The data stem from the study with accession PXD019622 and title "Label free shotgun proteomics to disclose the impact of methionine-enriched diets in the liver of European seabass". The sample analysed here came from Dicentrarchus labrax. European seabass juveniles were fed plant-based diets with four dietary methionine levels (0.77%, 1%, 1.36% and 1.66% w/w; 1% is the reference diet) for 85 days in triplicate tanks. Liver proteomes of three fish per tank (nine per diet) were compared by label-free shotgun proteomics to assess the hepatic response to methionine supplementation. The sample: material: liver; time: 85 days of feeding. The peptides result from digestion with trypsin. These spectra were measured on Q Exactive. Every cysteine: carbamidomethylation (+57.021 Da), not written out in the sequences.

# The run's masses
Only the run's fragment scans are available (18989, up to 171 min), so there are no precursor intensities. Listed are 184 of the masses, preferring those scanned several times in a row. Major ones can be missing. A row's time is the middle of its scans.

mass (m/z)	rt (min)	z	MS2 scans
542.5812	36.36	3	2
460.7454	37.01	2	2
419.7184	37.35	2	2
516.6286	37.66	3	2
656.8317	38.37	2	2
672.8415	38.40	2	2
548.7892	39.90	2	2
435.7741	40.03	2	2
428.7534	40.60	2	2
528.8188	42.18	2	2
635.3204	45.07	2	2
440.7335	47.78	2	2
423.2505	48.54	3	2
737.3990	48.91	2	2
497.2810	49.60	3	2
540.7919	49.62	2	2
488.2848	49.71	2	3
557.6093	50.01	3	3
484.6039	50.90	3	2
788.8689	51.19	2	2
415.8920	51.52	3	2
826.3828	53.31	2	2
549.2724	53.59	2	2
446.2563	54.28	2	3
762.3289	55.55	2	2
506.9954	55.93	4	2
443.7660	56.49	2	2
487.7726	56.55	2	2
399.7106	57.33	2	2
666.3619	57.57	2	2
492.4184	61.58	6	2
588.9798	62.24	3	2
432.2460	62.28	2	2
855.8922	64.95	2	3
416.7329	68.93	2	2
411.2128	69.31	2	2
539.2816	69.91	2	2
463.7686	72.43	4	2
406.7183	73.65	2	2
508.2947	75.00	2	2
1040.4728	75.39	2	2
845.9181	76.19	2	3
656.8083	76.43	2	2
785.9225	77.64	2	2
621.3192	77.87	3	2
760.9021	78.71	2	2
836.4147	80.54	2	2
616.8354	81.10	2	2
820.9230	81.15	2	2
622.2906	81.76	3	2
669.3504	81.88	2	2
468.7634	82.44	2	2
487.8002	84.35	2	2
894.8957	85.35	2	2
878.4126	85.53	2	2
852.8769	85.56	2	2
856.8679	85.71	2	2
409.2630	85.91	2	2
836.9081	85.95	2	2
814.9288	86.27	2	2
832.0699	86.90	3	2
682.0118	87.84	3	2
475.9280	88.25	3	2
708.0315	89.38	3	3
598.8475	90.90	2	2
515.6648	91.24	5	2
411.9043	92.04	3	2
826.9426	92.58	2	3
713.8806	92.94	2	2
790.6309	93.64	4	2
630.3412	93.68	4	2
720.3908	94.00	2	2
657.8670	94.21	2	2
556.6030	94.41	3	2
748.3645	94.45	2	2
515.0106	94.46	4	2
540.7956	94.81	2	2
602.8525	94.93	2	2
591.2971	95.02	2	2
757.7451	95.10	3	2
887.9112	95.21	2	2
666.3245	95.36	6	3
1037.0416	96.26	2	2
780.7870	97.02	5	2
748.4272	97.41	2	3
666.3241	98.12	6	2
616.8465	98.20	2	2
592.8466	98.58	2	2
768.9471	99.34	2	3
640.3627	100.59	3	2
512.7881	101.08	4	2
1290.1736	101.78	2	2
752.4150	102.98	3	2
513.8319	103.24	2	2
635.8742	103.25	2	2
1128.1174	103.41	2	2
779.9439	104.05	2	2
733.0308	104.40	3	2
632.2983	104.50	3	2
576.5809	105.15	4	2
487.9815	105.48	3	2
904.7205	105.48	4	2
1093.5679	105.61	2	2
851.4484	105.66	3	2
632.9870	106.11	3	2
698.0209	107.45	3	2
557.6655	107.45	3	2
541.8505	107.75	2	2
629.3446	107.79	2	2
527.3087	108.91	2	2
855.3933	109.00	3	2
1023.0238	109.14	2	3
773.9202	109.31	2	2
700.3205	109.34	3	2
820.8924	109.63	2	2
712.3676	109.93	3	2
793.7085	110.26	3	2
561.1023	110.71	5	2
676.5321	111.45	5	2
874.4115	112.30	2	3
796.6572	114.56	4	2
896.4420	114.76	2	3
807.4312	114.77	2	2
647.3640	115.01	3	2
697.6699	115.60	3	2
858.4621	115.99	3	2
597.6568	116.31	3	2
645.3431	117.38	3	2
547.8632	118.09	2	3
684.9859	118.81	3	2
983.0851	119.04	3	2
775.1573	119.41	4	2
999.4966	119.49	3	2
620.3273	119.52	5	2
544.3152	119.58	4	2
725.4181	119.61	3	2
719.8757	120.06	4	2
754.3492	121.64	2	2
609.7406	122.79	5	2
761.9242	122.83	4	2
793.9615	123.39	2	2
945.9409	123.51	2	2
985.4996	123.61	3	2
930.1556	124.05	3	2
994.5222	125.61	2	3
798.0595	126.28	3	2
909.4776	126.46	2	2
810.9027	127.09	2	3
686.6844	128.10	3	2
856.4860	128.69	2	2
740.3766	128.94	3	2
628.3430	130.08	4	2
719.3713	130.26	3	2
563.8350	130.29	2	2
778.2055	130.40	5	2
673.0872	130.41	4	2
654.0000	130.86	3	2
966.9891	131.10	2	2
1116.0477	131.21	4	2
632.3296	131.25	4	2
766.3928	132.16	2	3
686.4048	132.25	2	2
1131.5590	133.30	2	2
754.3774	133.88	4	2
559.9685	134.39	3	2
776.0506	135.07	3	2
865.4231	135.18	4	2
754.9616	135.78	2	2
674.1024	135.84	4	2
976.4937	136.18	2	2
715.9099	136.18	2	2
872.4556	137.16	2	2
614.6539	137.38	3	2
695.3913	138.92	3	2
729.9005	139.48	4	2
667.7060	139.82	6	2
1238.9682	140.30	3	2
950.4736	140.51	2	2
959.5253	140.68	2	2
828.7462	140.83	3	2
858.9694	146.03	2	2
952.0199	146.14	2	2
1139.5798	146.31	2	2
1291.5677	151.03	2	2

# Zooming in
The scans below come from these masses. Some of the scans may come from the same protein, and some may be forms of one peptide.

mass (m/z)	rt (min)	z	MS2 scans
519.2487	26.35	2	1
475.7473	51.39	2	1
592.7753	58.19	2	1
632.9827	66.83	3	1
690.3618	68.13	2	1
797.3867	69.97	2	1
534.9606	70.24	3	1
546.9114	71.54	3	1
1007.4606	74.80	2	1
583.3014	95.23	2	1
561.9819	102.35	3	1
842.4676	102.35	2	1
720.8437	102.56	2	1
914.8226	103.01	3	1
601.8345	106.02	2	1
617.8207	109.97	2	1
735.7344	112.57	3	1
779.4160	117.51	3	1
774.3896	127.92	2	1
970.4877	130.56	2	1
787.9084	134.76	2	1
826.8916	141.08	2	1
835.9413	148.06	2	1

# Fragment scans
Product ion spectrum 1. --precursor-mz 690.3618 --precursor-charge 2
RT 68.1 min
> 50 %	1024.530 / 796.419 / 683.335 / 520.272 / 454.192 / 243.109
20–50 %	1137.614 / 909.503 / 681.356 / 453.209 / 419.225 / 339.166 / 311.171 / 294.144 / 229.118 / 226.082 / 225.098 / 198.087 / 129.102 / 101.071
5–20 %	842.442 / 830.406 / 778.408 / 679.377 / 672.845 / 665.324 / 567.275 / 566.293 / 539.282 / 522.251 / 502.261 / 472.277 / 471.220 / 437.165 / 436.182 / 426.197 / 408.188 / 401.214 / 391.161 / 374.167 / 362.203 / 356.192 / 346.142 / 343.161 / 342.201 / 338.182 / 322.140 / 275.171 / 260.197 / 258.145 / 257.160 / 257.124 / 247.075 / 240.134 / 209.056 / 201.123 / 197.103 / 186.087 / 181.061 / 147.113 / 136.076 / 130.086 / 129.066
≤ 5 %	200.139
First choice: QNIDILYTGSQK (99%)
Source protein: Alanine--glyoxylate aminotransferase (A0A8C4EA06)
Assignments:
| m/z | ion |
|---|---|
| 101.07 | a1 |
| 129.10 | y1-H2O |
| 130.09 | y1-NH3 |
| 136.08 | imm Y |
| 147.11 | y1 |
| 201.12 | int(ID-CO) |
| 225.10 | b2-H2O |
| 226.08 | b2-NH3 |
| 229.12 | int(ID) |
| 243.11 | b2 |
| 257.16 | y2-H2O |
| 258.15 | y2-NH3 |
| 275.17 | y2 |
| 322.14 | int(YTG) |
| 338.18 | b3-H2O |
| 339.17 | b3-NH3 |
| 342.20 | int(IDI) |
| 343.16 | int(NID) |
| 356.19 | b3 |
| 362.20 | y3 |
| 374.17 | int(TGSQ) |
| 401.21 | y4-H2O |
| 419.23 | y4 |
| 453.21 | b4-H2O |
| 454.19 | b4-NH3 |
| 471.22 | b4 |
| 502.26 | y5-H2O |
| 520.27 | y5 |
| 566.29 | b5-H2O |
| 567.28 | b5-NH3 |
| 665.32 | y6-H2O |
| 679.38 | b6-H2O |
| 681.36 | prec-H2O^2+ |
| 683.34 | y6 |
| 778.41 | y7-H2O |
| 796.42 | y7 |
| 842.44 | b7-H2O |
| 909.50 | y8 |
| 1024.53 | y9 |
| 1137.61 | y10 |

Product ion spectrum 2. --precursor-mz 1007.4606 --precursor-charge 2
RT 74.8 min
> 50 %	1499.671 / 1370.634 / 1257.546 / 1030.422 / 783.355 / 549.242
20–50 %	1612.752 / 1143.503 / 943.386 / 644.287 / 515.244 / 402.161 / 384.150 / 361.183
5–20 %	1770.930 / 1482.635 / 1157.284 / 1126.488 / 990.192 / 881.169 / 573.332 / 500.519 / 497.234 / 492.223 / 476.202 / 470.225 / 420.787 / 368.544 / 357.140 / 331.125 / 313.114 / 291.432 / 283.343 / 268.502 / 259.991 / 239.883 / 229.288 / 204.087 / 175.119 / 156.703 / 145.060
First choice: SGADALELNLSCPHGMGER (99%)
Source protein: Dihydropyrimidine dehydrogenase [NADP(+)] (dpydb, A0A8C4DAH5)
Assignments:
| m/z | ion |
|---|---|
| 145.06 | b2 |
| 175.12 | y1 |
| 313.11 | b4-H2O |
| 331.13 | b4 |
| 361.18 | y3 |
| 384.15 | b5-H2O |
| 402.16 | b5 |
| 492.22 | y4 |
| 497.23 | b6-H2O |
| 515.24 | b6 |
| 549.24 | y5 |
| 644.29 | b7 |
| 783.36 | y7 |
| 943.39 | y8 |
| 1030.42 | y9 |
| 1143.50 | y10 |
| 1257.55 | y11 |
| 1370.63 | y12 |
| 1482.64 | y13-NH3 |
| 1499.67 | y13 |
| 1612.75 | y14 |

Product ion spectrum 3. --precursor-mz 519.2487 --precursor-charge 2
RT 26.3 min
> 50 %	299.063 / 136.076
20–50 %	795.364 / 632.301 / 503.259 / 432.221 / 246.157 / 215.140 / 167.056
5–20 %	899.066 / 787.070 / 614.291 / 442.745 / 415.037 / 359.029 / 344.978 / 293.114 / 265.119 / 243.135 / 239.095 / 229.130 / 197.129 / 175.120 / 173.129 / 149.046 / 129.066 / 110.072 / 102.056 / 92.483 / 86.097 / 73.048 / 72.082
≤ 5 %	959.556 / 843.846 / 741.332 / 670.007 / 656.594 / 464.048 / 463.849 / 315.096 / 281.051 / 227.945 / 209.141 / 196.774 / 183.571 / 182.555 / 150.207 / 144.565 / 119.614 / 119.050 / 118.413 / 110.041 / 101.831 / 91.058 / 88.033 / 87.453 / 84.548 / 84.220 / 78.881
First choice: EIYEAGEAR (99%)
Source protein: Annexin (anxa4, A0A8P4KQ98)
Assignments:
| m/z | ion |
|---|---|
| 86.10 | imm L/I |
| 102.06 | a1 |
| 129.07 | int(AG) |
| 136.08 | imm Y |
| 175.12 | y1 |
| 215.14 | a2 |
| 229.13 | y2-NH3 |
| 243.14 | b2 |
| 246.16 | y2 |
| 265.12 | int(YE-CO) |
| 293.11 | int(YE) |
| 432.22 | y4 |
| 503.26 | y5 |
| 614.29 | y6-H2O |
| 632.30 | y6 |
| 795.36 | y7 |

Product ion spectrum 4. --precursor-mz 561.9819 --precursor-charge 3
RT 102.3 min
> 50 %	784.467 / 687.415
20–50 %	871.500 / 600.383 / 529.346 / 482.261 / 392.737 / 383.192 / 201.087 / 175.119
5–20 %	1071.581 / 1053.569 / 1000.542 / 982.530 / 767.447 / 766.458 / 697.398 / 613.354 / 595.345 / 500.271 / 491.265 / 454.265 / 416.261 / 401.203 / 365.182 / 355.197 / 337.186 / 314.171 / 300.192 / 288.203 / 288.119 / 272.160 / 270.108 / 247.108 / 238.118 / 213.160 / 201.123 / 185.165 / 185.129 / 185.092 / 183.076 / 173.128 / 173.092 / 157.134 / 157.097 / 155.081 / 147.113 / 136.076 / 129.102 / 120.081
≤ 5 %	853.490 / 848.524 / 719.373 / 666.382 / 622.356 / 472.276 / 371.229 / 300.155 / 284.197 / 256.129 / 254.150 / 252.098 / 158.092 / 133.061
First choice: EASLVIAESPSALQLR (99%)
Source protein: Stomatin (EPB72)-like 3b (stoml3b, A0A8C4H4Y3)
Assignments:
| m/z | ion |
|---|---|
| 157.10 | int(SP-CO) |
| 157.13 | int(IA-CO) |
| 158.09 | y1-NH3 |
| 173.09 | a2 |
| 173.13 | int(SL-CO) |
| 175.12 | y1 |
| 183.08 | b2-H2O |
| 185.09 | int(SP) |
| 185.13 | int(IA) |
| 185.17 | int(LV-CO) |
| 201.09 | b2 |
| 201.12 | int(SL) |
| 213.16 | int(LV) |
| 238.12 | int(PSA-H2O) |
| 254.15 | int(ASL-H2O) |
| 256.13 | int(PSA) |
| 270.11 | b3-H2O |
| 272.16 | int(ASL) |
| 284.20 | int(VIA) |
| 288.12 | b3 |
| 288.20 | y2 |
| 300.19 | int(SLV) |
| 314.17 | int(IAE) |
| 371.23 | int(ASLV) |
| 383.19 | b4-H2O |
| 392.74 | y7^2+ |
| 401.20 | b4 |
| 416.26 | y3 |
| 472.28 | a5 |
| 482.26 | b5-H2O |
| 500.27 | b5 |
| 529.35 | y4 |
| 595.35 | b6-H2O |
| 600.38 | y5 |
| 613.35 | b6 |
| 666.38 | b7-H2O |
| 687.42 | y6 |
| 766.46 | y7-H2O |
| 767.45 | y7-NH3 |
| 784.47 | y7 |
| 853.49 | y8-H2O |
| 871.50 | y8 |
| 982.53 | y9-H2O |
| 1000.54 | y9 |
| 1053.57 | y10-H2O |
| 1071.58 | y10 |

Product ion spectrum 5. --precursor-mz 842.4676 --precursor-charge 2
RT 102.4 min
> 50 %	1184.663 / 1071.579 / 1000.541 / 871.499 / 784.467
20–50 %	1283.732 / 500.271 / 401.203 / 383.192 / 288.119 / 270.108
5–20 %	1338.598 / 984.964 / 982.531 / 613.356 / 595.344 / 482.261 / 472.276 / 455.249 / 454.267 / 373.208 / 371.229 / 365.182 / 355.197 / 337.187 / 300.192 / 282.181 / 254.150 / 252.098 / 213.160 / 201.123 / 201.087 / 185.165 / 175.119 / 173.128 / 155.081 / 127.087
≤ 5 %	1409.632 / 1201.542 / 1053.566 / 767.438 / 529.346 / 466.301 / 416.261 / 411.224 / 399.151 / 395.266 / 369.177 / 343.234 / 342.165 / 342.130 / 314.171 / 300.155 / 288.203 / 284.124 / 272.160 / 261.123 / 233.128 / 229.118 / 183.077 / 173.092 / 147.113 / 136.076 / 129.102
Same neutral mass as scan 4, at another charge and at about the same time. Recurring here: that scan's y1, y2, y3, y4, y7, y8, y9 and y10.
First choice: EASLVIAESPSALQLR (99%)
Source protein: Stomatin (EPB72)-like 3b (stoml3b, A0A8C4H4Y3)
Assignments:
| m/z | ion |
|---|---|
| 173.09 | a2 |
| 173.13 | int(SL-CO) |
| 175.12 | y1 |
| 183.08 | b2-H2O |
| 185.17 | int(LV-CO) |
| 201.09 | b2 |
| 201.12 | int(SL) |
| 213.16 | int(LV) |
| 254.15 | int(ASL-H2O) |
| 270.11 | b3-H2O |
| 272.16 | int(ASL) |
| 282.18 | int(SLV-H2O) |
| 288.12 | b3 |
| 288.20 | y2 |
| 300.19 | int(SLV) |
| 314.17 | int(IAE) |
| 371.23 | int(ASLV) |
| 373.21 | a4 |
| 383.19 | b4-H2O |
| 401.20 | b4 |
| 416.26 | y3 |
| 472.28 | a5 |
| 482.26 | b5-H2O |
| 500.27 | b5 |
| 529.35 | y4 |
| 595.34 | b6-H2O |
| 613.36 | b6 |
| 767.44 | y7-NH3 |
| 784.47 | y7 |
| 871.50 | y8 |
| 982.53 | y9-H2O |
| 1000.54 | y9 |
| 1053.57 | y10-H2O |
| 1071.58 | y10 |
| 1184.66 | y11 |
| 1283.73 | y12 |

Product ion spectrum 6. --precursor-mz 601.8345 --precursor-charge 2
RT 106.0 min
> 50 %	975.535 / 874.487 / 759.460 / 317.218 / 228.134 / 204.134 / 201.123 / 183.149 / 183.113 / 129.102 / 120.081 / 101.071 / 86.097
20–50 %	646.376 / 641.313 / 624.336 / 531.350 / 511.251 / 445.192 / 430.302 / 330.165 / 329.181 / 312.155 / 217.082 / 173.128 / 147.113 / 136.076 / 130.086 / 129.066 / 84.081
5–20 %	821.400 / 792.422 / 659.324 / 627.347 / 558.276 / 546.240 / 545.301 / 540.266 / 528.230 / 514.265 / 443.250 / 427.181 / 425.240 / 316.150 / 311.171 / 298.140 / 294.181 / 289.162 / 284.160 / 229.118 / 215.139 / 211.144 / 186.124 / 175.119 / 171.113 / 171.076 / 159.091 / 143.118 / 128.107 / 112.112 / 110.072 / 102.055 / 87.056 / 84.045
First choice: GAVTDLDTLLGK (99%)
Source protein: Aminoacyl tRNA synthase complex-interacting multifunctional protein 2 (aimp2, A0A8P4G911)
Assignments:
| m/z | ion |
|---|---|
| 84.08 | imm K-NH3 |
| 86.10 | imm L/I |
| 101.07 | a2 |
| 129.07 | b2 |
| 129.10 | y1-H2O |
| 130.09 | y1-NH3 |
| 143.12 | int(AV-CO) |
| 147.11 | y1 |
| 171.11 | int(AV) |
| 173.13 | int(VT-CO) |
| 183.11 | int(VT-H2O) |
| 186.12 | y2-H2O |
| 201.12 | int(VT) |
| 204.13 | y2 |
| 215.14 | int(TL) |
| 217.08 | int(TD) |
| 228.13 | b3 |
| 229.12 | int(DL) |
| 298.14 | int(VTD-H2O) |
| 311.17 | b4-H2O |
| 312.16 | int(TDL-H2O) |
| 316.15 | int(VTD) |
| 317.22 | y3 |
| 329.18 | b4 |
| 330.17 | int(TDL) |
| 430.30 | y4 |
| 443.25 | int(LDTL) |
| 445.19 | int(TDLD) |
| 531.35 | y5 |
| 646.38 | y6 |
| 759.46 | y7 |
| 874.49 | y8 |
| 975.54 | y9 |

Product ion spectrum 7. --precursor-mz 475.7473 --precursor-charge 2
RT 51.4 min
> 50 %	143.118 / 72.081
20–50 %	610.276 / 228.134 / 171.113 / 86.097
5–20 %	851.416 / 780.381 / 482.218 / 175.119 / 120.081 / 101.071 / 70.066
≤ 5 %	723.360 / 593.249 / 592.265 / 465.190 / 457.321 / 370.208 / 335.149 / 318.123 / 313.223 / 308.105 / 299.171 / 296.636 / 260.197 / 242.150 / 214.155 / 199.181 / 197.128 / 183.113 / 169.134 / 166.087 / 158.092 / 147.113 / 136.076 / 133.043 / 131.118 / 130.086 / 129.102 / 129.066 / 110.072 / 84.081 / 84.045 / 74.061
First choice: VAGLQFCR (99%)
Source protein: Dihydropyrimidine dehydrogenase [NADP(+)] (dpydb, A0A8C4DAH5)
Assignments:
| m/z | ion |
|---|---|
| 72.08 | imm V |
| 84.05 | imm Q-NH3 |
| 86.10 | imm L/I |
| 101.07 | imm Q |
| 120.08 | imm F |
| 129.07 | int(AG) |
| 133.04 | imm C(cam) |
| 143.12 | a2 |
| 158.09 | y1-NH3 |
| 171.11 | b2 |
| 175.12 | y1 |
| 214.16 | int(LQ-CO) |
| 228.13 | b3 |
| 242.15 | int(LQ) |
| 299.17 | int(GLQ) |
| 308.11 | int(FC) |
| 318.12 | y2-NH3 |
| 335.15 | y2 |
| 370.21 | int(AGLQ) |
| 465.19 | y3-NH3 |
| 482.22 | y3 |
| 592.27 | y4-H2O |
| 593.25 | y4-NH3 |
| 610.28 | y4 |
| 723.36 | y5 |
| 780.38 | y6 |
| 851.42 | y7 |

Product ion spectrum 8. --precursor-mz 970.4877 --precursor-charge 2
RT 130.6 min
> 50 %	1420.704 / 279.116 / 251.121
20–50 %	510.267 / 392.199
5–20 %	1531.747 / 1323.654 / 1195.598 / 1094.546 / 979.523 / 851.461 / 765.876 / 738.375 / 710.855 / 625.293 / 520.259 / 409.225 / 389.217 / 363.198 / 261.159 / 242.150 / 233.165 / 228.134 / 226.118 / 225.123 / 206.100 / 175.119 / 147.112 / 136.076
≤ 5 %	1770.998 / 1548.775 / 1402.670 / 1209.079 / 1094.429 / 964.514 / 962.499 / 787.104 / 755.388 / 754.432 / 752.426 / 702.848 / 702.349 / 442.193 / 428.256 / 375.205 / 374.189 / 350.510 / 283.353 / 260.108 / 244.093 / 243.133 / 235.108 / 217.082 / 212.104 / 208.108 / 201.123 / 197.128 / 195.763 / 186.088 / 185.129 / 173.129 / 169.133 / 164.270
First choice: MFLQPQTDQLLDFSTR (99%)
Source protein: Myb-binding protein 1A (mybbp1a, A0A8C4F7H1)
Assignments:
| m/z | ion |
|---|---|
| 175.12 | y1 |
| 217.08 | int(TD) |
| 226.12 | int(QP) |
| 233.17 | int(FL-CO) |
| 235.11 | int(FS) |
| 242.15 | int(LQ) |
| 244.09 | int(DQ) |
| 251.12 | a2 |
| 261.16 | int(FL) |
| 279.12 | b2 |
| 363.20 | y3 |
| 374.19 | b3-H2O |
| 389.22 | int(FLQ) |
| 392.20 | b3 |
| 442.19 | int(PQTD) |
| 510.27 | y4 |
| 520.26 | b4 |
| 625.29 | y5 |
| 702.35 | y12-NH3^2+ |
| 702.85 | y12-NH3^2+ 13C |
| 710.86 | y12^2+ |
| 738.38 | y6 |
| 765.88 | y13-H2O^2+ |
| 851.46 | y7 |
| 962.50 | y8-NH3 |
| 979.52 | y8 |
| 1094.55 | y9 |
| 1195.60 | y10 |
| 1323.65 | y11 |
| 1420.70 | y12 |
| 1531.75 | y13-NH3 |
| 1548.78 | y13 |

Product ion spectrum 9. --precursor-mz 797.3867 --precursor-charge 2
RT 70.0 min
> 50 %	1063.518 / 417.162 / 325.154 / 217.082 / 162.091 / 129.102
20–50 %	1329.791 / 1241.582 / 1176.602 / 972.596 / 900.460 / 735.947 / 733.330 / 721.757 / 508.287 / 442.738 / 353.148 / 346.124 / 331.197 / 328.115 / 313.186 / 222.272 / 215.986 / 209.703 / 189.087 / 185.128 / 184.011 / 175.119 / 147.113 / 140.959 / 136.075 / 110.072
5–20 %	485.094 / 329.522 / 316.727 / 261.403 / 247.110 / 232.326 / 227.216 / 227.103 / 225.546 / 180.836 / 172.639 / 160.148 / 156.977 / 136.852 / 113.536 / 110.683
First choice: unidentified

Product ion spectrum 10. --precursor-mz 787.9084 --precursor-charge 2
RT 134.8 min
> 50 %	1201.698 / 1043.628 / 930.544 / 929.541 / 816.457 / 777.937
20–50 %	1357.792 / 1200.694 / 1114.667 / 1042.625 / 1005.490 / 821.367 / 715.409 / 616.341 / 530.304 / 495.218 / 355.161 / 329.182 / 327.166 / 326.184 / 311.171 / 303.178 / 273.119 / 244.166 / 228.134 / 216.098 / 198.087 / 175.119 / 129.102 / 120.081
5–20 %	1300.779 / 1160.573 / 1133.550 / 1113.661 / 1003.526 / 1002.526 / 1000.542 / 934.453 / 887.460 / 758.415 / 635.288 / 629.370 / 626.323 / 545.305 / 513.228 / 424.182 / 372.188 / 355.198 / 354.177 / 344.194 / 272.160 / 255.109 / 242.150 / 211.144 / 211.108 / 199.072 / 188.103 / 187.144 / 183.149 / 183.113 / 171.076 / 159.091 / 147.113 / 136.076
First choice: LNTLQALWMMEPK (99%)
Source protein: Heat shock protein 75 kDa, mitochondrial (trap1, A0A8P4GB56)
Assignments:
| m/z | ion |
|---|---|
| 129.10 | y1-H2O |
| 147.11 | y1 |
| 159.09 | imm W |
| 211.11 | b2-NH3 |
| 228.13 | b2 |
| 244.17 | y2 |
| 311.17 | b3-H2O |
| 329.18 | b3 |
| 355.20 | y3-H2O |
| 635.29 | y5 |
| 821.37 | y6 |
| 934.45 | y7 |
| 1005.49 | y8 |
| 1133.55 | y9 |

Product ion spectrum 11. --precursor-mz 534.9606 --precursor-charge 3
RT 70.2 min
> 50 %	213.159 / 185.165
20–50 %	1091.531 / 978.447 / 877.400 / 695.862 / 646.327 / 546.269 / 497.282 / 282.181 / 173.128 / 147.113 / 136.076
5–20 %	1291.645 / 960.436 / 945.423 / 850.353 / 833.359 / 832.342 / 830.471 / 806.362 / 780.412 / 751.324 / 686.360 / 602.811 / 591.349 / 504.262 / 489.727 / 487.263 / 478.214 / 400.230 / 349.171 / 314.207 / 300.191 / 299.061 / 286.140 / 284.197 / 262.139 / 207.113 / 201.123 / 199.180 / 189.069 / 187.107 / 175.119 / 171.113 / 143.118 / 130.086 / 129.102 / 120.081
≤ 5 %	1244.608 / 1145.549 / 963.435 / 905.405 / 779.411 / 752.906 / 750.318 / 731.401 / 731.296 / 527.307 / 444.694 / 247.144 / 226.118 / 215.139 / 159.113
First choice: VLVSLLTAGRDESDK (99%)
Source protein: Annexin (anxa4, A0A8P4KQ98)
Assignments:
| m/z | ion |
|---|---|
| 129.10 | y1-H2O |
| 130.09 | y1-NH3 |
| 147.11 | y1 |
| 159.11 | int(VS-CO) |
| 173.13 | int(SL-CO) |
| 185.17 | a2 |
| 187.11 | int(VS) |
| 201.12 | int(SL) |
| 213.16 | b2 |
| 215.14 | int(LT) |
| 262.14 | y2 |
| 282.18 | int(LVS-H2O) |
| 300.19 | int(LVS) |
| 314.21 | int(SLL) |
| 349.17 | y3 |
| 478.21 | y4 |
| 489.73 | y9^2+ |
| 546.27 | y10^2+ |
| 602.81 | y11^2+ |
| 646.33 | y12^2+ |
| 695.86 | y13^2+ |
| 806.36 | y7 |
| 877.40 | y8 |
| 960.44 | y9-H2O |
| 978.45 | y9 |
| 1091.53 | y10 |
| 1291.65 | y12 |

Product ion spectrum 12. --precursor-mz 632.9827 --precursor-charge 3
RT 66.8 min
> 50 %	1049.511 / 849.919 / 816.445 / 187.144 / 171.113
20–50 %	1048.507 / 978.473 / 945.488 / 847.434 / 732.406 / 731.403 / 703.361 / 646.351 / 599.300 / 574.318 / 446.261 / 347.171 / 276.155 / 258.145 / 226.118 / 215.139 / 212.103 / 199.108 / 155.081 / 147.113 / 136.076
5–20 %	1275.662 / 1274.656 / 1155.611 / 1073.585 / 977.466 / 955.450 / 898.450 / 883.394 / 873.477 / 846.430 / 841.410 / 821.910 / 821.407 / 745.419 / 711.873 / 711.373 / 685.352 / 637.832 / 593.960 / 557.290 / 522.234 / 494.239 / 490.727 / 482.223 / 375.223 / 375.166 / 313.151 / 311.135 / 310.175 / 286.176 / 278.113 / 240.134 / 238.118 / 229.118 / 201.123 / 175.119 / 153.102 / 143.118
First choice: TPGGYFSNKEIEQAVEK (99%)
Source protein: Alanine--glyoxylate aminotransferase (A0A8C4EA06)
Assignments:
| m/z | ion |
|---|---|
| 136.08 | imm Y |
| 147.11 | y1 |
| 155.08 | int(PG) |
| 171.11 | a2 |
| 199.11 | b2 |
| 201.12 | int(VE-CO) |
| 212.10 | int(PGG) |
| 229.12 | int(VE) |
| 238.12 | b3-H2O |
| 258.15 | y2-H2O |
| 276.16 | y2 |
| 278.11 | int(GGY) |
| 313.15 | b4 |
| 375.17 | int(PGGY) |
| 375.22 | y3 |
| 446.26 | y4 |
| 522.23 | int(PGGYF) |
| 557.29 | y5-NH3 |
| 574.32 | y5 |
| 599.30 | y16^3+ |
| 637.83 | y11^2+ |
| 685.35 | y6-H2O |
| 703.36 | y6 |
| 711.37 | y12^2+ |
| 711.87 | y12^2+ 13C |
| 816.45 | y7 |
| 821.41 | y14^2+ |
| 821.91 | y14^2+ 13C |
| 841.41 | y15-NH3^2+ |
| 849.92 | y15^2+ |
| 898.45 | y16^2+ |
| 945.49 | y8 |
| 1073.59 | y9 |
| 1274.66 | y11 |
| 1275.66 | y11 13C |

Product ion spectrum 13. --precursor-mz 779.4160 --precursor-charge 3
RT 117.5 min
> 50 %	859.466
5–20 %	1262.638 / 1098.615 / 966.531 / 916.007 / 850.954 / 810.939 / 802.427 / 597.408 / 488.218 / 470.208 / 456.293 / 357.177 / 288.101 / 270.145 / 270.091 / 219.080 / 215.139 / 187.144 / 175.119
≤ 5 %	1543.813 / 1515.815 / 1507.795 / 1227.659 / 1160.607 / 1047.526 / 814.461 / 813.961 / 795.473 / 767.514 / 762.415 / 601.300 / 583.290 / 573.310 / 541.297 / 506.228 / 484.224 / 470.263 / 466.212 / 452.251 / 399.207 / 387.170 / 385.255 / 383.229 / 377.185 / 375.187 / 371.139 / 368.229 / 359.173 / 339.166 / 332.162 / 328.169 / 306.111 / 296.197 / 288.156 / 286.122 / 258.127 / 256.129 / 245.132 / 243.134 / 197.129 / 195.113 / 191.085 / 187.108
First choice: MSSVTIPPPACMLRPLEAPLR (99%)
Source protein: Alanine--glyoxylate aminotransferase (A0A8C4EA06)
Assignments:
| m/z | ion |
|---|---|
| 175.12 | y1 |
| 187.11 | int(SV) |
| 187.14 | int(TI-CO) |
| 191.09 | a2 |
| 195.11 | int(PP) |
| 197.13 | int(TI-H2O) |
| 215.14 | int(TI) |
| 219.08 | b2 |
| 243.13 | int(LE) |
| 245.13 | int(ML) |
| 270.15 | int(SVT-H2O) |
| 288.10 | b3-H2O |
| 288.16 | int(SVT) |
| 306.11 | b3 |
| 368.23 | y3-NH3 |
| 375.19 | int(SSVT) |
| 385.26 | y3 |
| 387.17 | b4-H2O |
| 456.29 | y4 |
| 488.22 | b5-H2O |
| 506.23 | b5 |
| 601.30 | b6-H2O |
| 762.42 | y13^2+ |
| 795.47 | y7 |
| 802.43 | y14-NH3^2+ |
| 810.94 | y14^2+ |
| 850.95 | y15-NH3^2+ |
| 859.47 | y15^2+ |
| 916.01 | y16^2+ |
| 966.53 | y17^2+ |

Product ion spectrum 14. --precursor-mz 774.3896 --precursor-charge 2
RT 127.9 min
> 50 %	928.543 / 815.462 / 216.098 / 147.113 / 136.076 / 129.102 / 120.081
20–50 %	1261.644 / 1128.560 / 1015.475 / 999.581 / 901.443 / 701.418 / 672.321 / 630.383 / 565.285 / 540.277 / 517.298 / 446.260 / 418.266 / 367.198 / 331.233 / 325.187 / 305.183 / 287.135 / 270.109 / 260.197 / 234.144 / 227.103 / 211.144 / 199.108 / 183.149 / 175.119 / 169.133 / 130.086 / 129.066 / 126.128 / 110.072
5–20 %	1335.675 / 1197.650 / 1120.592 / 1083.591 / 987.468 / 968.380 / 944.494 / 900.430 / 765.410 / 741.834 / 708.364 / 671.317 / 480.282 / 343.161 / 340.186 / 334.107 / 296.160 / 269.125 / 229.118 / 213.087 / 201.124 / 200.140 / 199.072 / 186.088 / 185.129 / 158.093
First choice: TNADM(ox)ALNALADALK (99%)
Source protein: Alanine--glyoxylate aminotransferase (A0A8C4EA06)
Assignments:
| m/z | ion |
|---|---|
| 129.10 | y1-H2O |
| 130.09 | y1-NH3 |
| 147.11 | y1 |
| 199.07 | b2-NH3 |
| 216.10 | b2 |
| 260.20 | y2 |
| 269.13 | b3-H2O |
| 270.11 | b3-NH3 |
| 287.14 | b3 |
| 331.23 | y3 |
| 334.11 | int(ADM(ox)) |
| 446.26 | y4 |
| 517.30 | y5 |
| 630.38 | y6 |
| 701.42 | y7 |
| 815.46 | y8 |
| 928.54 | y9 |
| 999.58 | y10 |
| 1197.65 | y12-CH4SO |
| 1261.64 | y12 |

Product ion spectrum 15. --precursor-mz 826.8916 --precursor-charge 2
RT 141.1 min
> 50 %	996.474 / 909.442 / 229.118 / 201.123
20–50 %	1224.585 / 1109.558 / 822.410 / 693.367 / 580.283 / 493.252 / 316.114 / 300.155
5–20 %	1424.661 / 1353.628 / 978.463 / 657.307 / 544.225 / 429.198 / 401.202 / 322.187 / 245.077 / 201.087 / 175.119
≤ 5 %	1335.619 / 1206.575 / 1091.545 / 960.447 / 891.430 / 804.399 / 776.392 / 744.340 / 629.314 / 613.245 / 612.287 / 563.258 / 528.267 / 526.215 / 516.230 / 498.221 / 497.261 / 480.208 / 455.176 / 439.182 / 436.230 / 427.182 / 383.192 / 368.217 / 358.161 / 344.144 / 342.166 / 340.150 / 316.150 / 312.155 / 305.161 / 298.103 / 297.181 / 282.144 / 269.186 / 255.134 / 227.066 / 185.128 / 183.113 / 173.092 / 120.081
First choice: DLAEDLSSELSGNFR (99%)
Source protein: Annexin (anxa4, A0A8P4KQ98)
Assignments:
| m/z | ion |
|---|---|
| 120.08 | imm F |
| 173.09 | int(AE-CO) |
| 175.12 | y1 |
| 185.13 | int(LA) |
| 201.09 | int(AE) |
| 201.12 | a2 |
| 227.07 | int(ED-H2O) |
| 229.12 | b2 |
| 245.08 | int(ED) |
| 282.14 | b3-H2O |
| 298.10 | int(AED-H2O) |
| 300.16 | b3 |
| 305.16 | y2-NH3 |
| 316.11 | int(AED) |
| 316.15 | int(DLS) |
| 322.19 | y2 |
| 340.15 | int(EDL-H2O) |
| 358.16 | int(EDL) |
| 401.20 | a4 |
| 429.20 | b4 |
| 436.23 | y3 |
| 493.25 | y4 |
| 516.23 | a5 |
| 526.22 | b5-H2O |
| 544.23 | b5 |
| 563.26 | y5-NH3 |
| 580.28 | y5 |
| 629.31 | a6 |
| 657.31 | b6 |
| 693.37 | y6 |
| 744.34 | b7 |
| 804.40 | y7-H2O |
| 822.41 | y7 |
| 891.43 | y8-H2O |
| 909.44 | y8 |
| 978.46 | y9-H2O |
| 996.47 | y9 |
| 1091.55 | y10-H2O |
| 1109.56 | y10 |
| 1206.58 | y11-H2O |
| 1224.59 | y11 |
| 1335.62 | y12-H2O |
| 1353.63 | y12 |
| 1424.66 | y13 |

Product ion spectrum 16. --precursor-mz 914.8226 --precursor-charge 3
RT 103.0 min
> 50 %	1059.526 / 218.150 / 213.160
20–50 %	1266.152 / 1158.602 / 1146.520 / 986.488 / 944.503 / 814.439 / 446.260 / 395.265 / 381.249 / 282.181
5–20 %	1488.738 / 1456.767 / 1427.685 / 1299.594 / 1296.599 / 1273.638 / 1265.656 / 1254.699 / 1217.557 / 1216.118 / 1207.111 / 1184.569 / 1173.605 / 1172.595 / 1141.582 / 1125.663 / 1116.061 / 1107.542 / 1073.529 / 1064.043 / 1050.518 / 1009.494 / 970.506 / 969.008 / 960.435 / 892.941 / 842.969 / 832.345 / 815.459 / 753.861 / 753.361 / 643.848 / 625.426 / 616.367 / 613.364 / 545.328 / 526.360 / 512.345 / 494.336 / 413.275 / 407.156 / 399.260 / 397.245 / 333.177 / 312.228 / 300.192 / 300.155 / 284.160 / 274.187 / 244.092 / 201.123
Relative to scan 11, this peptide measures about 1139.59 Da heavier. Shared peaks include scan 11's b2. Shifted by that mass, divided by the ion's charge: scan 11's y3 to 1488.74 (y14 here), y10^2+ to 1116.06 (y21^2+ here), y11^2+ to 1172.60 (y22^2+ here), y12^2+ to 1216.12 (y23^2+ here), y13^2+ to 1265.66 (y24^2+ here).
First choice: VLVSLLTAGRDESDKVDEAQAVLDAK (99%)
Source protein: Annexin (anxa4, A0A8P4KQ98)
Assignments:
| m/z | ion |
|---|---|
| 201.12 | y2-NH3 |
| 213.16 | b2 |
| 218.15 | y2 |
| 282.18 | int(LVS-H2O) |
| 300.16 | int(LDA) |
| 300.19 | int(LVS) |
| 312.23 | b3 |
| 333.18 | y3 |
| 381.25 | b4-H2O |
| 399.26 | b4 |
| 413.28 | int(LVSL) |
| 446.26 | y4 |
| 494.34 | b5-H2O |
| 512.35 | b5 |
| 545.33 | y5 |
| 616.37 | y6 |
| 625.43 | b6 |
| 643.85 | y12^2+ |
| 815.46 | y8 |
| 944.50 | y9 |
| 1050.52 | y20-H2O^2+ |
| 1059.53 | y10 |
| 1064.04 | b20^2+ |
| 1107.54 | y21-NH3^2+ |
| 1116.06 | y21^2+ |
| 1125.66 | b11 |
| 1141.58 | y11-NH3 |
| 1158.60 | y11 |
| 1172.60 | y22^2+ |
| 1207.11 | y23-H2O^2+ |
| 1216.12 | y23^2+ |
| 1254.70 | b12 |
| 1265.66 | y24^2+ |
| 1266.15 | y24^2+ 13C |
| 1456.77 | b14 |
| 1488.74 | y14 |

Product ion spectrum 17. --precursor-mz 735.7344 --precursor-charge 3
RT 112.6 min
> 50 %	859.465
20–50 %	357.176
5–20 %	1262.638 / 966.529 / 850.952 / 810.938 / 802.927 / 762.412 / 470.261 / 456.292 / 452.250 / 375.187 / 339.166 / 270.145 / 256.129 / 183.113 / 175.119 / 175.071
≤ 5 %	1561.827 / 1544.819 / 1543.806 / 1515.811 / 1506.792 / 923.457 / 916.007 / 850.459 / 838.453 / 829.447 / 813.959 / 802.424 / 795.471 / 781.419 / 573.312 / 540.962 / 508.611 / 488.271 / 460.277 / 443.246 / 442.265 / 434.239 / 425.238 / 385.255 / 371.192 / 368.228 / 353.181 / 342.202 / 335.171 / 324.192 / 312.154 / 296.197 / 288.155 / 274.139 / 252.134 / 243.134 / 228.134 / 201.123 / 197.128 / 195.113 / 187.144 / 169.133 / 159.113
Against scan 13, the neutral mass is about 131.04 Da lighter. Recurring here: that scan's y1, y3, y4, y7, y13^2+, y15^2+, y16^2+ and y17^2+. Moved by the same mass: scan 13's b3 to 175.07 (b2 here), b5 to 375.19 (b4 here).
First choice: SSVTIPPPACMLRPLEAPLR (99%)
Source protein: Alanine--glyoxylate aminotransferase (A0A8C4EA06)
Assignments:
| m/z | ion |
|---|---|
| 175.07 | b2 |
| 175.12 | y1 |
| 183.11 | int(VT-H2O) |
| 195.11 | int(PP) |
| 201.12 | int(VT) |
| 243.13 | int(LE) |
| 256.13 | b3-H2O |
| 270.15 | int(SVT-H2O) |
| 274.14 | b3 |
| 288.16 | int(SVT) |
| 357.18 | b4-H2O |
| 368.23 | y3-NH3 |
| 375.19 | b4 |
| 385.26 | y3 |
| 456.29 | y4 |
| 460.28 | a5 |
| 470.26 | b5-H2O |
| 488.27 | b5 |
| 762.41 | y13^2+ |
| 795.47 | y7 |
| 802.42 | b15-NH3^2+ |
| 802.93 | b15-NH3^2+ 13C |
| 810.94 | b15^2+ |
| 850.46 | b9 |
| 850.95 | y15-NH3^2+ |
| 859.47 | y15^2+ |
| 916.01 | y16^2+ |
| 966.53 | y17^2+ |
| 1506.79 | y13-NH3 |

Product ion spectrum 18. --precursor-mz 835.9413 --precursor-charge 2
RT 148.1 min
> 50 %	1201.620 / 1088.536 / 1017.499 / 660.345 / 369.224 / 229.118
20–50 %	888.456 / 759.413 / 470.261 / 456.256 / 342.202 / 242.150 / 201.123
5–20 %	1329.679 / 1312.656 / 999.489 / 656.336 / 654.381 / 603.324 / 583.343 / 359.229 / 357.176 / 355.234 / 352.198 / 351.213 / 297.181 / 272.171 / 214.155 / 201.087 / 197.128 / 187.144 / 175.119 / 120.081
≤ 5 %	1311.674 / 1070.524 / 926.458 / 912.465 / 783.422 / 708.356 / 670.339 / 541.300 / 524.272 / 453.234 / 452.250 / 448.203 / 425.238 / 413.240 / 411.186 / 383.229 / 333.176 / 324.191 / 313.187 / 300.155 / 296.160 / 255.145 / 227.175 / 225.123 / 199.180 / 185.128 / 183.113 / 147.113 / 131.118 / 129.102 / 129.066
First choice: unknown

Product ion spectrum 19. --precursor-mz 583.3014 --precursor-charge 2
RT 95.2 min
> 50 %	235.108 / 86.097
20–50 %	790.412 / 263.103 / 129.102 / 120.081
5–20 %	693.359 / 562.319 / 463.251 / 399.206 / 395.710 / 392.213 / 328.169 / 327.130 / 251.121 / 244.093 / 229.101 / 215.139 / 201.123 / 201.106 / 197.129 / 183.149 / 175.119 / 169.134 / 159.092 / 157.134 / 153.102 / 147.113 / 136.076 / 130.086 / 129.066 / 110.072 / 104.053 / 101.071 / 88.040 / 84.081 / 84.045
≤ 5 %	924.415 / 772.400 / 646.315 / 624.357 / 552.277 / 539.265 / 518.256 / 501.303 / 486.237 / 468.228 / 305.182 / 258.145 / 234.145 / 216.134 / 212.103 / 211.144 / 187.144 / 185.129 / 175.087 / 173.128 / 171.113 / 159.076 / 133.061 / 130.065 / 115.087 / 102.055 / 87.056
First choice: DFLPMVASASK (99%)
Source protein: Dihydropyrimidine dehydrogenase [NADP(+)] (dpydb, A0A8C4DAH5)
Assignments:
| m/z | ion |
|---|---|
| 84.08 | imm K-NH3 |
| 86.10 | imm L/I |
| 88.04 | a1 |
| 104.05 | imm M |
| 120.08 | imm F |
| 129.10 | y1-H2O |
| 130.09 | y1-NH3 |
| 147.11 | y1 |
| 159.08 | int(AS) |
| 171.11 | int(VA) |
| 183.15 | int(LP-CO) |
| 201.11 | int(PM-CO) |
| 211.14 | int(LP) |
| 216.13 | y2-H2O |
| 229.10 | int(PM) |
| 234.15 | y2 |
| 235.11 | a2 |
| 258.15 | int(VAS) |
| 263.10 | b2 |
| 305.18 | y3 |
| 328.17 | int(PMV) |
| 392.21 | y4 |
| 395.71 | y8^2+ |
| 399.21 | int(PMVA) |
| 463.25 | y5 |
| 486.24 | int(PMVAS) |
| 562.32 | y6 |
| 693.36 | y7 |
| 772.40 | y8-H2O |
| 790.41 | y8 |

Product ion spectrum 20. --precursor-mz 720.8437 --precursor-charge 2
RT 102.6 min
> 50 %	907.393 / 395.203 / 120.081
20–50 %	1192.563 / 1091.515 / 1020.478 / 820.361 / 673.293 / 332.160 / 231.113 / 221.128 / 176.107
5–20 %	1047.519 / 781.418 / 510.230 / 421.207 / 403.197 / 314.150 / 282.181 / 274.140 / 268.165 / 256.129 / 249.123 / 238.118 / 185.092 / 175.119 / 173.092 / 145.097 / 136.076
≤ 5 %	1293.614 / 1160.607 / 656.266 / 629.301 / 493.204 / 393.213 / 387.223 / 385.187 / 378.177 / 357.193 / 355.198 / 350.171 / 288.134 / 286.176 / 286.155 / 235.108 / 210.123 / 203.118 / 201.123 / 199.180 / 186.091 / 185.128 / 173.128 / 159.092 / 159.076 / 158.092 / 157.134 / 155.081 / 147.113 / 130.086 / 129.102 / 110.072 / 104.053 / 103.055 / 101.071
First choice: no confident match

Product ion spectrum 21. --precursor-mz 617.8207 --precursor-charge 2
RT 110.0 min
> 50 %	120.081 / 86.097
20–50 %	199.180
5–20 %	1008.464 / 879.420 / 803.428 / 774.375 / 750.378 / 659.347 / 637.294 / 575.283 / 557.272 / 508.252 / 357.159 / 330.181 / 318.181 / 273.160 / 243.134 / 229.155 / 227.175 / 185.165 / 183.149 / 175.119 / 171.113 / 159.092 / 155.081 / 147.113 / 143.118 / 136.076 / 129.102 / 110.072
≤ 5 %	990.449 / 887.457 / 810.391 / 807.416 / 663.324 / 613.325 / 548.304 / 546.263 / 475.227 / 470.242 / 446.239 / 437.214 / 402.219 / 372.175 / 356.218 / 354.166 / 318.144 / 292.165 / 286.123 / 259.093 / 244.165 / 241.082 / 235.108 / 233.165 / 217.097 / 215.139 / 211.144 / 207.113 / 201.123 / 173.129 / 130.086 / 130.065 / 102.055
First choice: LLEELEAFDR (99%)
Source protein: Zgc:101569 (A0A8C4GJX7)
Assignments:
| m/z | ion |
|---|---|
| 86.10 | imm L/I |
| 102.06 | imm E |
| 120.08 | imm F |
| 175.12 | y1 |
| 199.18 | a2 |
| 215.14 | int(LE-CO) |
| 227.18 | b2 |
| 241.08 | int(EE-H2O) |
| 243.13 | int(LE) |
| 259.09 | int(EE) |
| 354.17 | int(LEE-H2O) |
| 356.22 | b3 |
| 372.18 | int(LEE) |
| 437.21 | y3 |
| 508.25 | y4 |
| 637.29 | y5 |
| 750.38 | y6 |
| 879.42 | y7 |
| 990.45 | y8-H2O |
| 1008.46 | y8 |

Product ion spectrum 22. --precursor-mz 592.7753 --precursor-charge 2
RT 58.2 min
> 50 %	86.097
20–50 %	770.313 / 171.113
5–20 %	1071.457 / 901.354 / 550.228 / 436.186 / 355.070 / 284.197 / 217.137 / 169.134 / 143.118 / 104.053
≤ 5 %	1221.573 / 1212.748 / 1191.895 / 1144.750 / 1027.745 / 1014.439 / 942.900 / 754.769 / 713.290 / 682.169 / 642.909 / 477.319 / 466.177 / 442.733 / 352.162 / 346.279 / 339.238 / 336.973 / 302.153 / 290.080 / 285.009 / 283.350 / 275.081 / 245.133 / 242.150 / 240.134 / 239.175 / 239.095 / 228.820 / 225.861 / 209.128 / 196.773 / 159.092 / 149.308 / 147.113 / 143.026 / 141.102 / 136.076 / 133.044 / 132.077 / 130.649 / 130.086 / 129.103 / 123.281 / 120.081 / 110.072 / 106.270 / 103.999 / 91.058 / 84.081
First choice: IGLMGYNCEK (99%)
Source protein: Alanine--glyoxylate aminotransferase (A0A8C4EA06)
Assignments:
| m/z | ion |
|---|---|
| 84.08 | imm K-NH3 |
| 86.10 | imm L/I |
| 104.05 | imm M |
| 129.10 | y1-H2O |
| 130.09 | y1-NH3 |
| 133.04 | imm C(cam) |
| 136.08 | imm Y |
| 143.12 | a2 |
| 147.11 | y1 |
| 171.11 | b2 |
| 217.14 | int(LM-CO) |
| 245.13 | int(LM) |
| 275.08 | int(NC) |
| 284.20 | b3 |
| 290.08 | int(CE) |
| 302.15 | int(GLM) |
| 436.19 | y3 |
| 466.18 | int(MGYN) |
| 550.23 | y4 |
| 713.29 | y5 |
| 770.31 | y6 |
| 901.35 | y7 |
| 1014.44 | y8 |
| 1071.46 | y9 |

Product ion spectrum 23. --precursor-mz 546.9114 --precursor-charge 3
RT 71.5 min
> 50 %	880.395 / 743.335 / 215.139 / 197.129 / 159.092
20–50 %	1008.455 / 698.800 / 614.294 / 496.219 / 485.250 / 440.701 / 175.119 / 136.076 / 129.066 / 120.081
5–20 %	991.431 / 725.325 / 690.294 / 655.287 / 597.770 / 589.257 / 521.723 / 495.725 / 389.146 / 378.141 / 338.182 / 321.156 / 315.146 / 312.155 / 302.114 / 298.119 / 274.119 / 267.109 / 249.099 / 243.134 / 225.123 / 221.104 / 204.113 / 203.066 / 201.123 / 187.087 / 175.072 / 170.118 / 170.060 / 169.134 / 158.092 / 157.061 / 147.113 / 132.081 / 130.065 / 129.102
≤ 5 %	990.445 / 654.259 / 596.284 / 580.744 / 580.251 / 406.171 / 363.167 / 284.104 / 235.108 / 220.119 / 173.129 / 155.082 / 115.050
First choice: EISDWQHEEFYR (99%)
Source protein: Heat shock protein 75 kDa, mitochondrial (trap1, A0A8P4GB56)
Assignments:
| m/z | ion |
|---|---|
| 120.08 | imm F |
| 136.08 | imm Y |
| 158.09 | y1-NH3 |
| 159.09 | imm W |
| 173.13 | int(IS-CO) |
| 175.07 | int(SD-CO) |
| 175.12 | y1 |
| 201.12 | int(IS) |
| 203.07 | int(SD) |
| 215.14 | a2 |
| 225.12 | b2-H2O |
| 243.13 | b2 |
| 249.10 | int(HE-H2O) |
| 267.11 | int(HE) |
| 274.12 | int(DW-CO) |
| 302.11 | int(DW) |
| 312.16 | b3-H2O |
| 315.15 | int(WQ) |
| 321.16 | y2-NH3 |
| 338.18 | y2 |
| 363.17 | y5-H2O^2+ |
| 389.15 | int(SDW) |
| 440.70 | y6^2+ |
| 485.25 | y3 |
| 495.73 | y7-H2O^2+ |
| 496.22 | y7-NH3^2+ |
| 589.26 | y8-NH3^2+ |
| 596.28 | y4-H2O |
| 597.77 | y8^2+ |
| 614.29 | y4 |
| 655.29 | y9^2+ |
| 698.80 | y10^2+ |
| 725.33 | y5-H2O |
| 743.34 | y5 |
| 880.40 | y6 |
| 990.45 | y7-H2O |
| 991.43 | y7-NH3 |
| 1008.46 | y7 |

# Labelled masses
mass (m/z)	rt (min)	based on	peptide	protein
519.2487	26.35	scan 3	EIYEAGEAR	anxa4
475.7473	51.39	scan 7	VAGLQFCR	dpydb
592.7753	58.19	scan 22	IGLMGYNCEK	Alanine--glyoxylate aminotransferase (A0A8C4EA06)
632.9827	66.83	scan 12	TPGGYFSNKEIEQAVEK	Alanine--glyoxylate aminotransferase (A0A8C4EA06)
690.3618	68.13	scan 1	QNIDILYTGSQK	Alanine--glyoxylate aminotransferase (A0A8C4EA06)
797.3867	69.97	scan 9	no label	-
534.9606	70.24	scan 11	VLVSLLTAGRDESDK	anxa4
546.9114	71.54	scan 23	EISDWQHEEFYR	trap1
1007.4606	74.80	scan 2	SGADALELNLSCPHGMGER	dpydb
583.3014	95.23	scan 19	DFLPMVASASK	dpydb
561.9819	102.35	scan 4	EASLVIAESPSALQLR	stoml3b
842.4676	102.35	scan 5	EASLVIAESPSALQLR	stoml3b
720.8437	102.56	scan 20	no label	-
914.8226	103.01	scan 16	VLVSLLTAGRDESDKVDEAQAVLDAK	anxa4
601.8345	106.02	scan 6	GAVTDLDTLLGK	aimp2
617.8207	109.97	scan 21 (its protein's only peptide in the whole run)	LLEELEAFDR	Zgc:101569 (A0A8C4GJX7) (rests on one peptide)
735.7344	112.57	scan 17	SSVTIPPPACMLRPLEAPLR	Alanine--glyoxylate aminotransferase (A0A8C4EA06)
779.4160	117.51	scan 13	MSSVTIPPPACMLRPLEAPLR	Alanine--glyoxylate aminotransferase (A0A8C4EA06)
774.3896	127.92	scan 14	TNADM(ox)ALNALADALK	Alanine--glyoxylate aminotransferase (A0A8C4EA06)
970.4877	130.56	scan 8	MFLQPQTDQLLDFSTR	mybbp1a
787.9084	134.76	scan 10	LNTLQALWMMEPK	trap1
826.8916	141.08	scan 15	DLAEDLSSELSGNFR	anxa4
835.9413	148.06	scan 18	no label	-

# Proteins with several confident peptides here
- Scans 1, 12, 13, 14, 17 and 22: 6 peptides of Alanine--glyoxylate aminotransferase (A0A8C4EA06). These scans cover residues 40-60, 166-182, 235-246 and 399-423 of its 430 residues.
- Scans 2, 7 and 19: 3 peptides of Dihydropyrimidine dehydrogenase [NADP(+)] (dpydb, A0A8C4DAH5). These scans cover residues 305-315, 400-407 and 657-675 of its 1025 residues.
- Scans 3, 11, 15 and 16: 4 peptides of Annexin (anxa4, A0A8P4KQ98). These scans cover residues 65-79 and 153-187 of its 320 residues.
- Scans 10 and 23: 2 peptides of Heat shock protein 75 kDa, mitochondrial (trap1, A0A8P4GB56). These scans cover residues 307-331 of its 719 residues.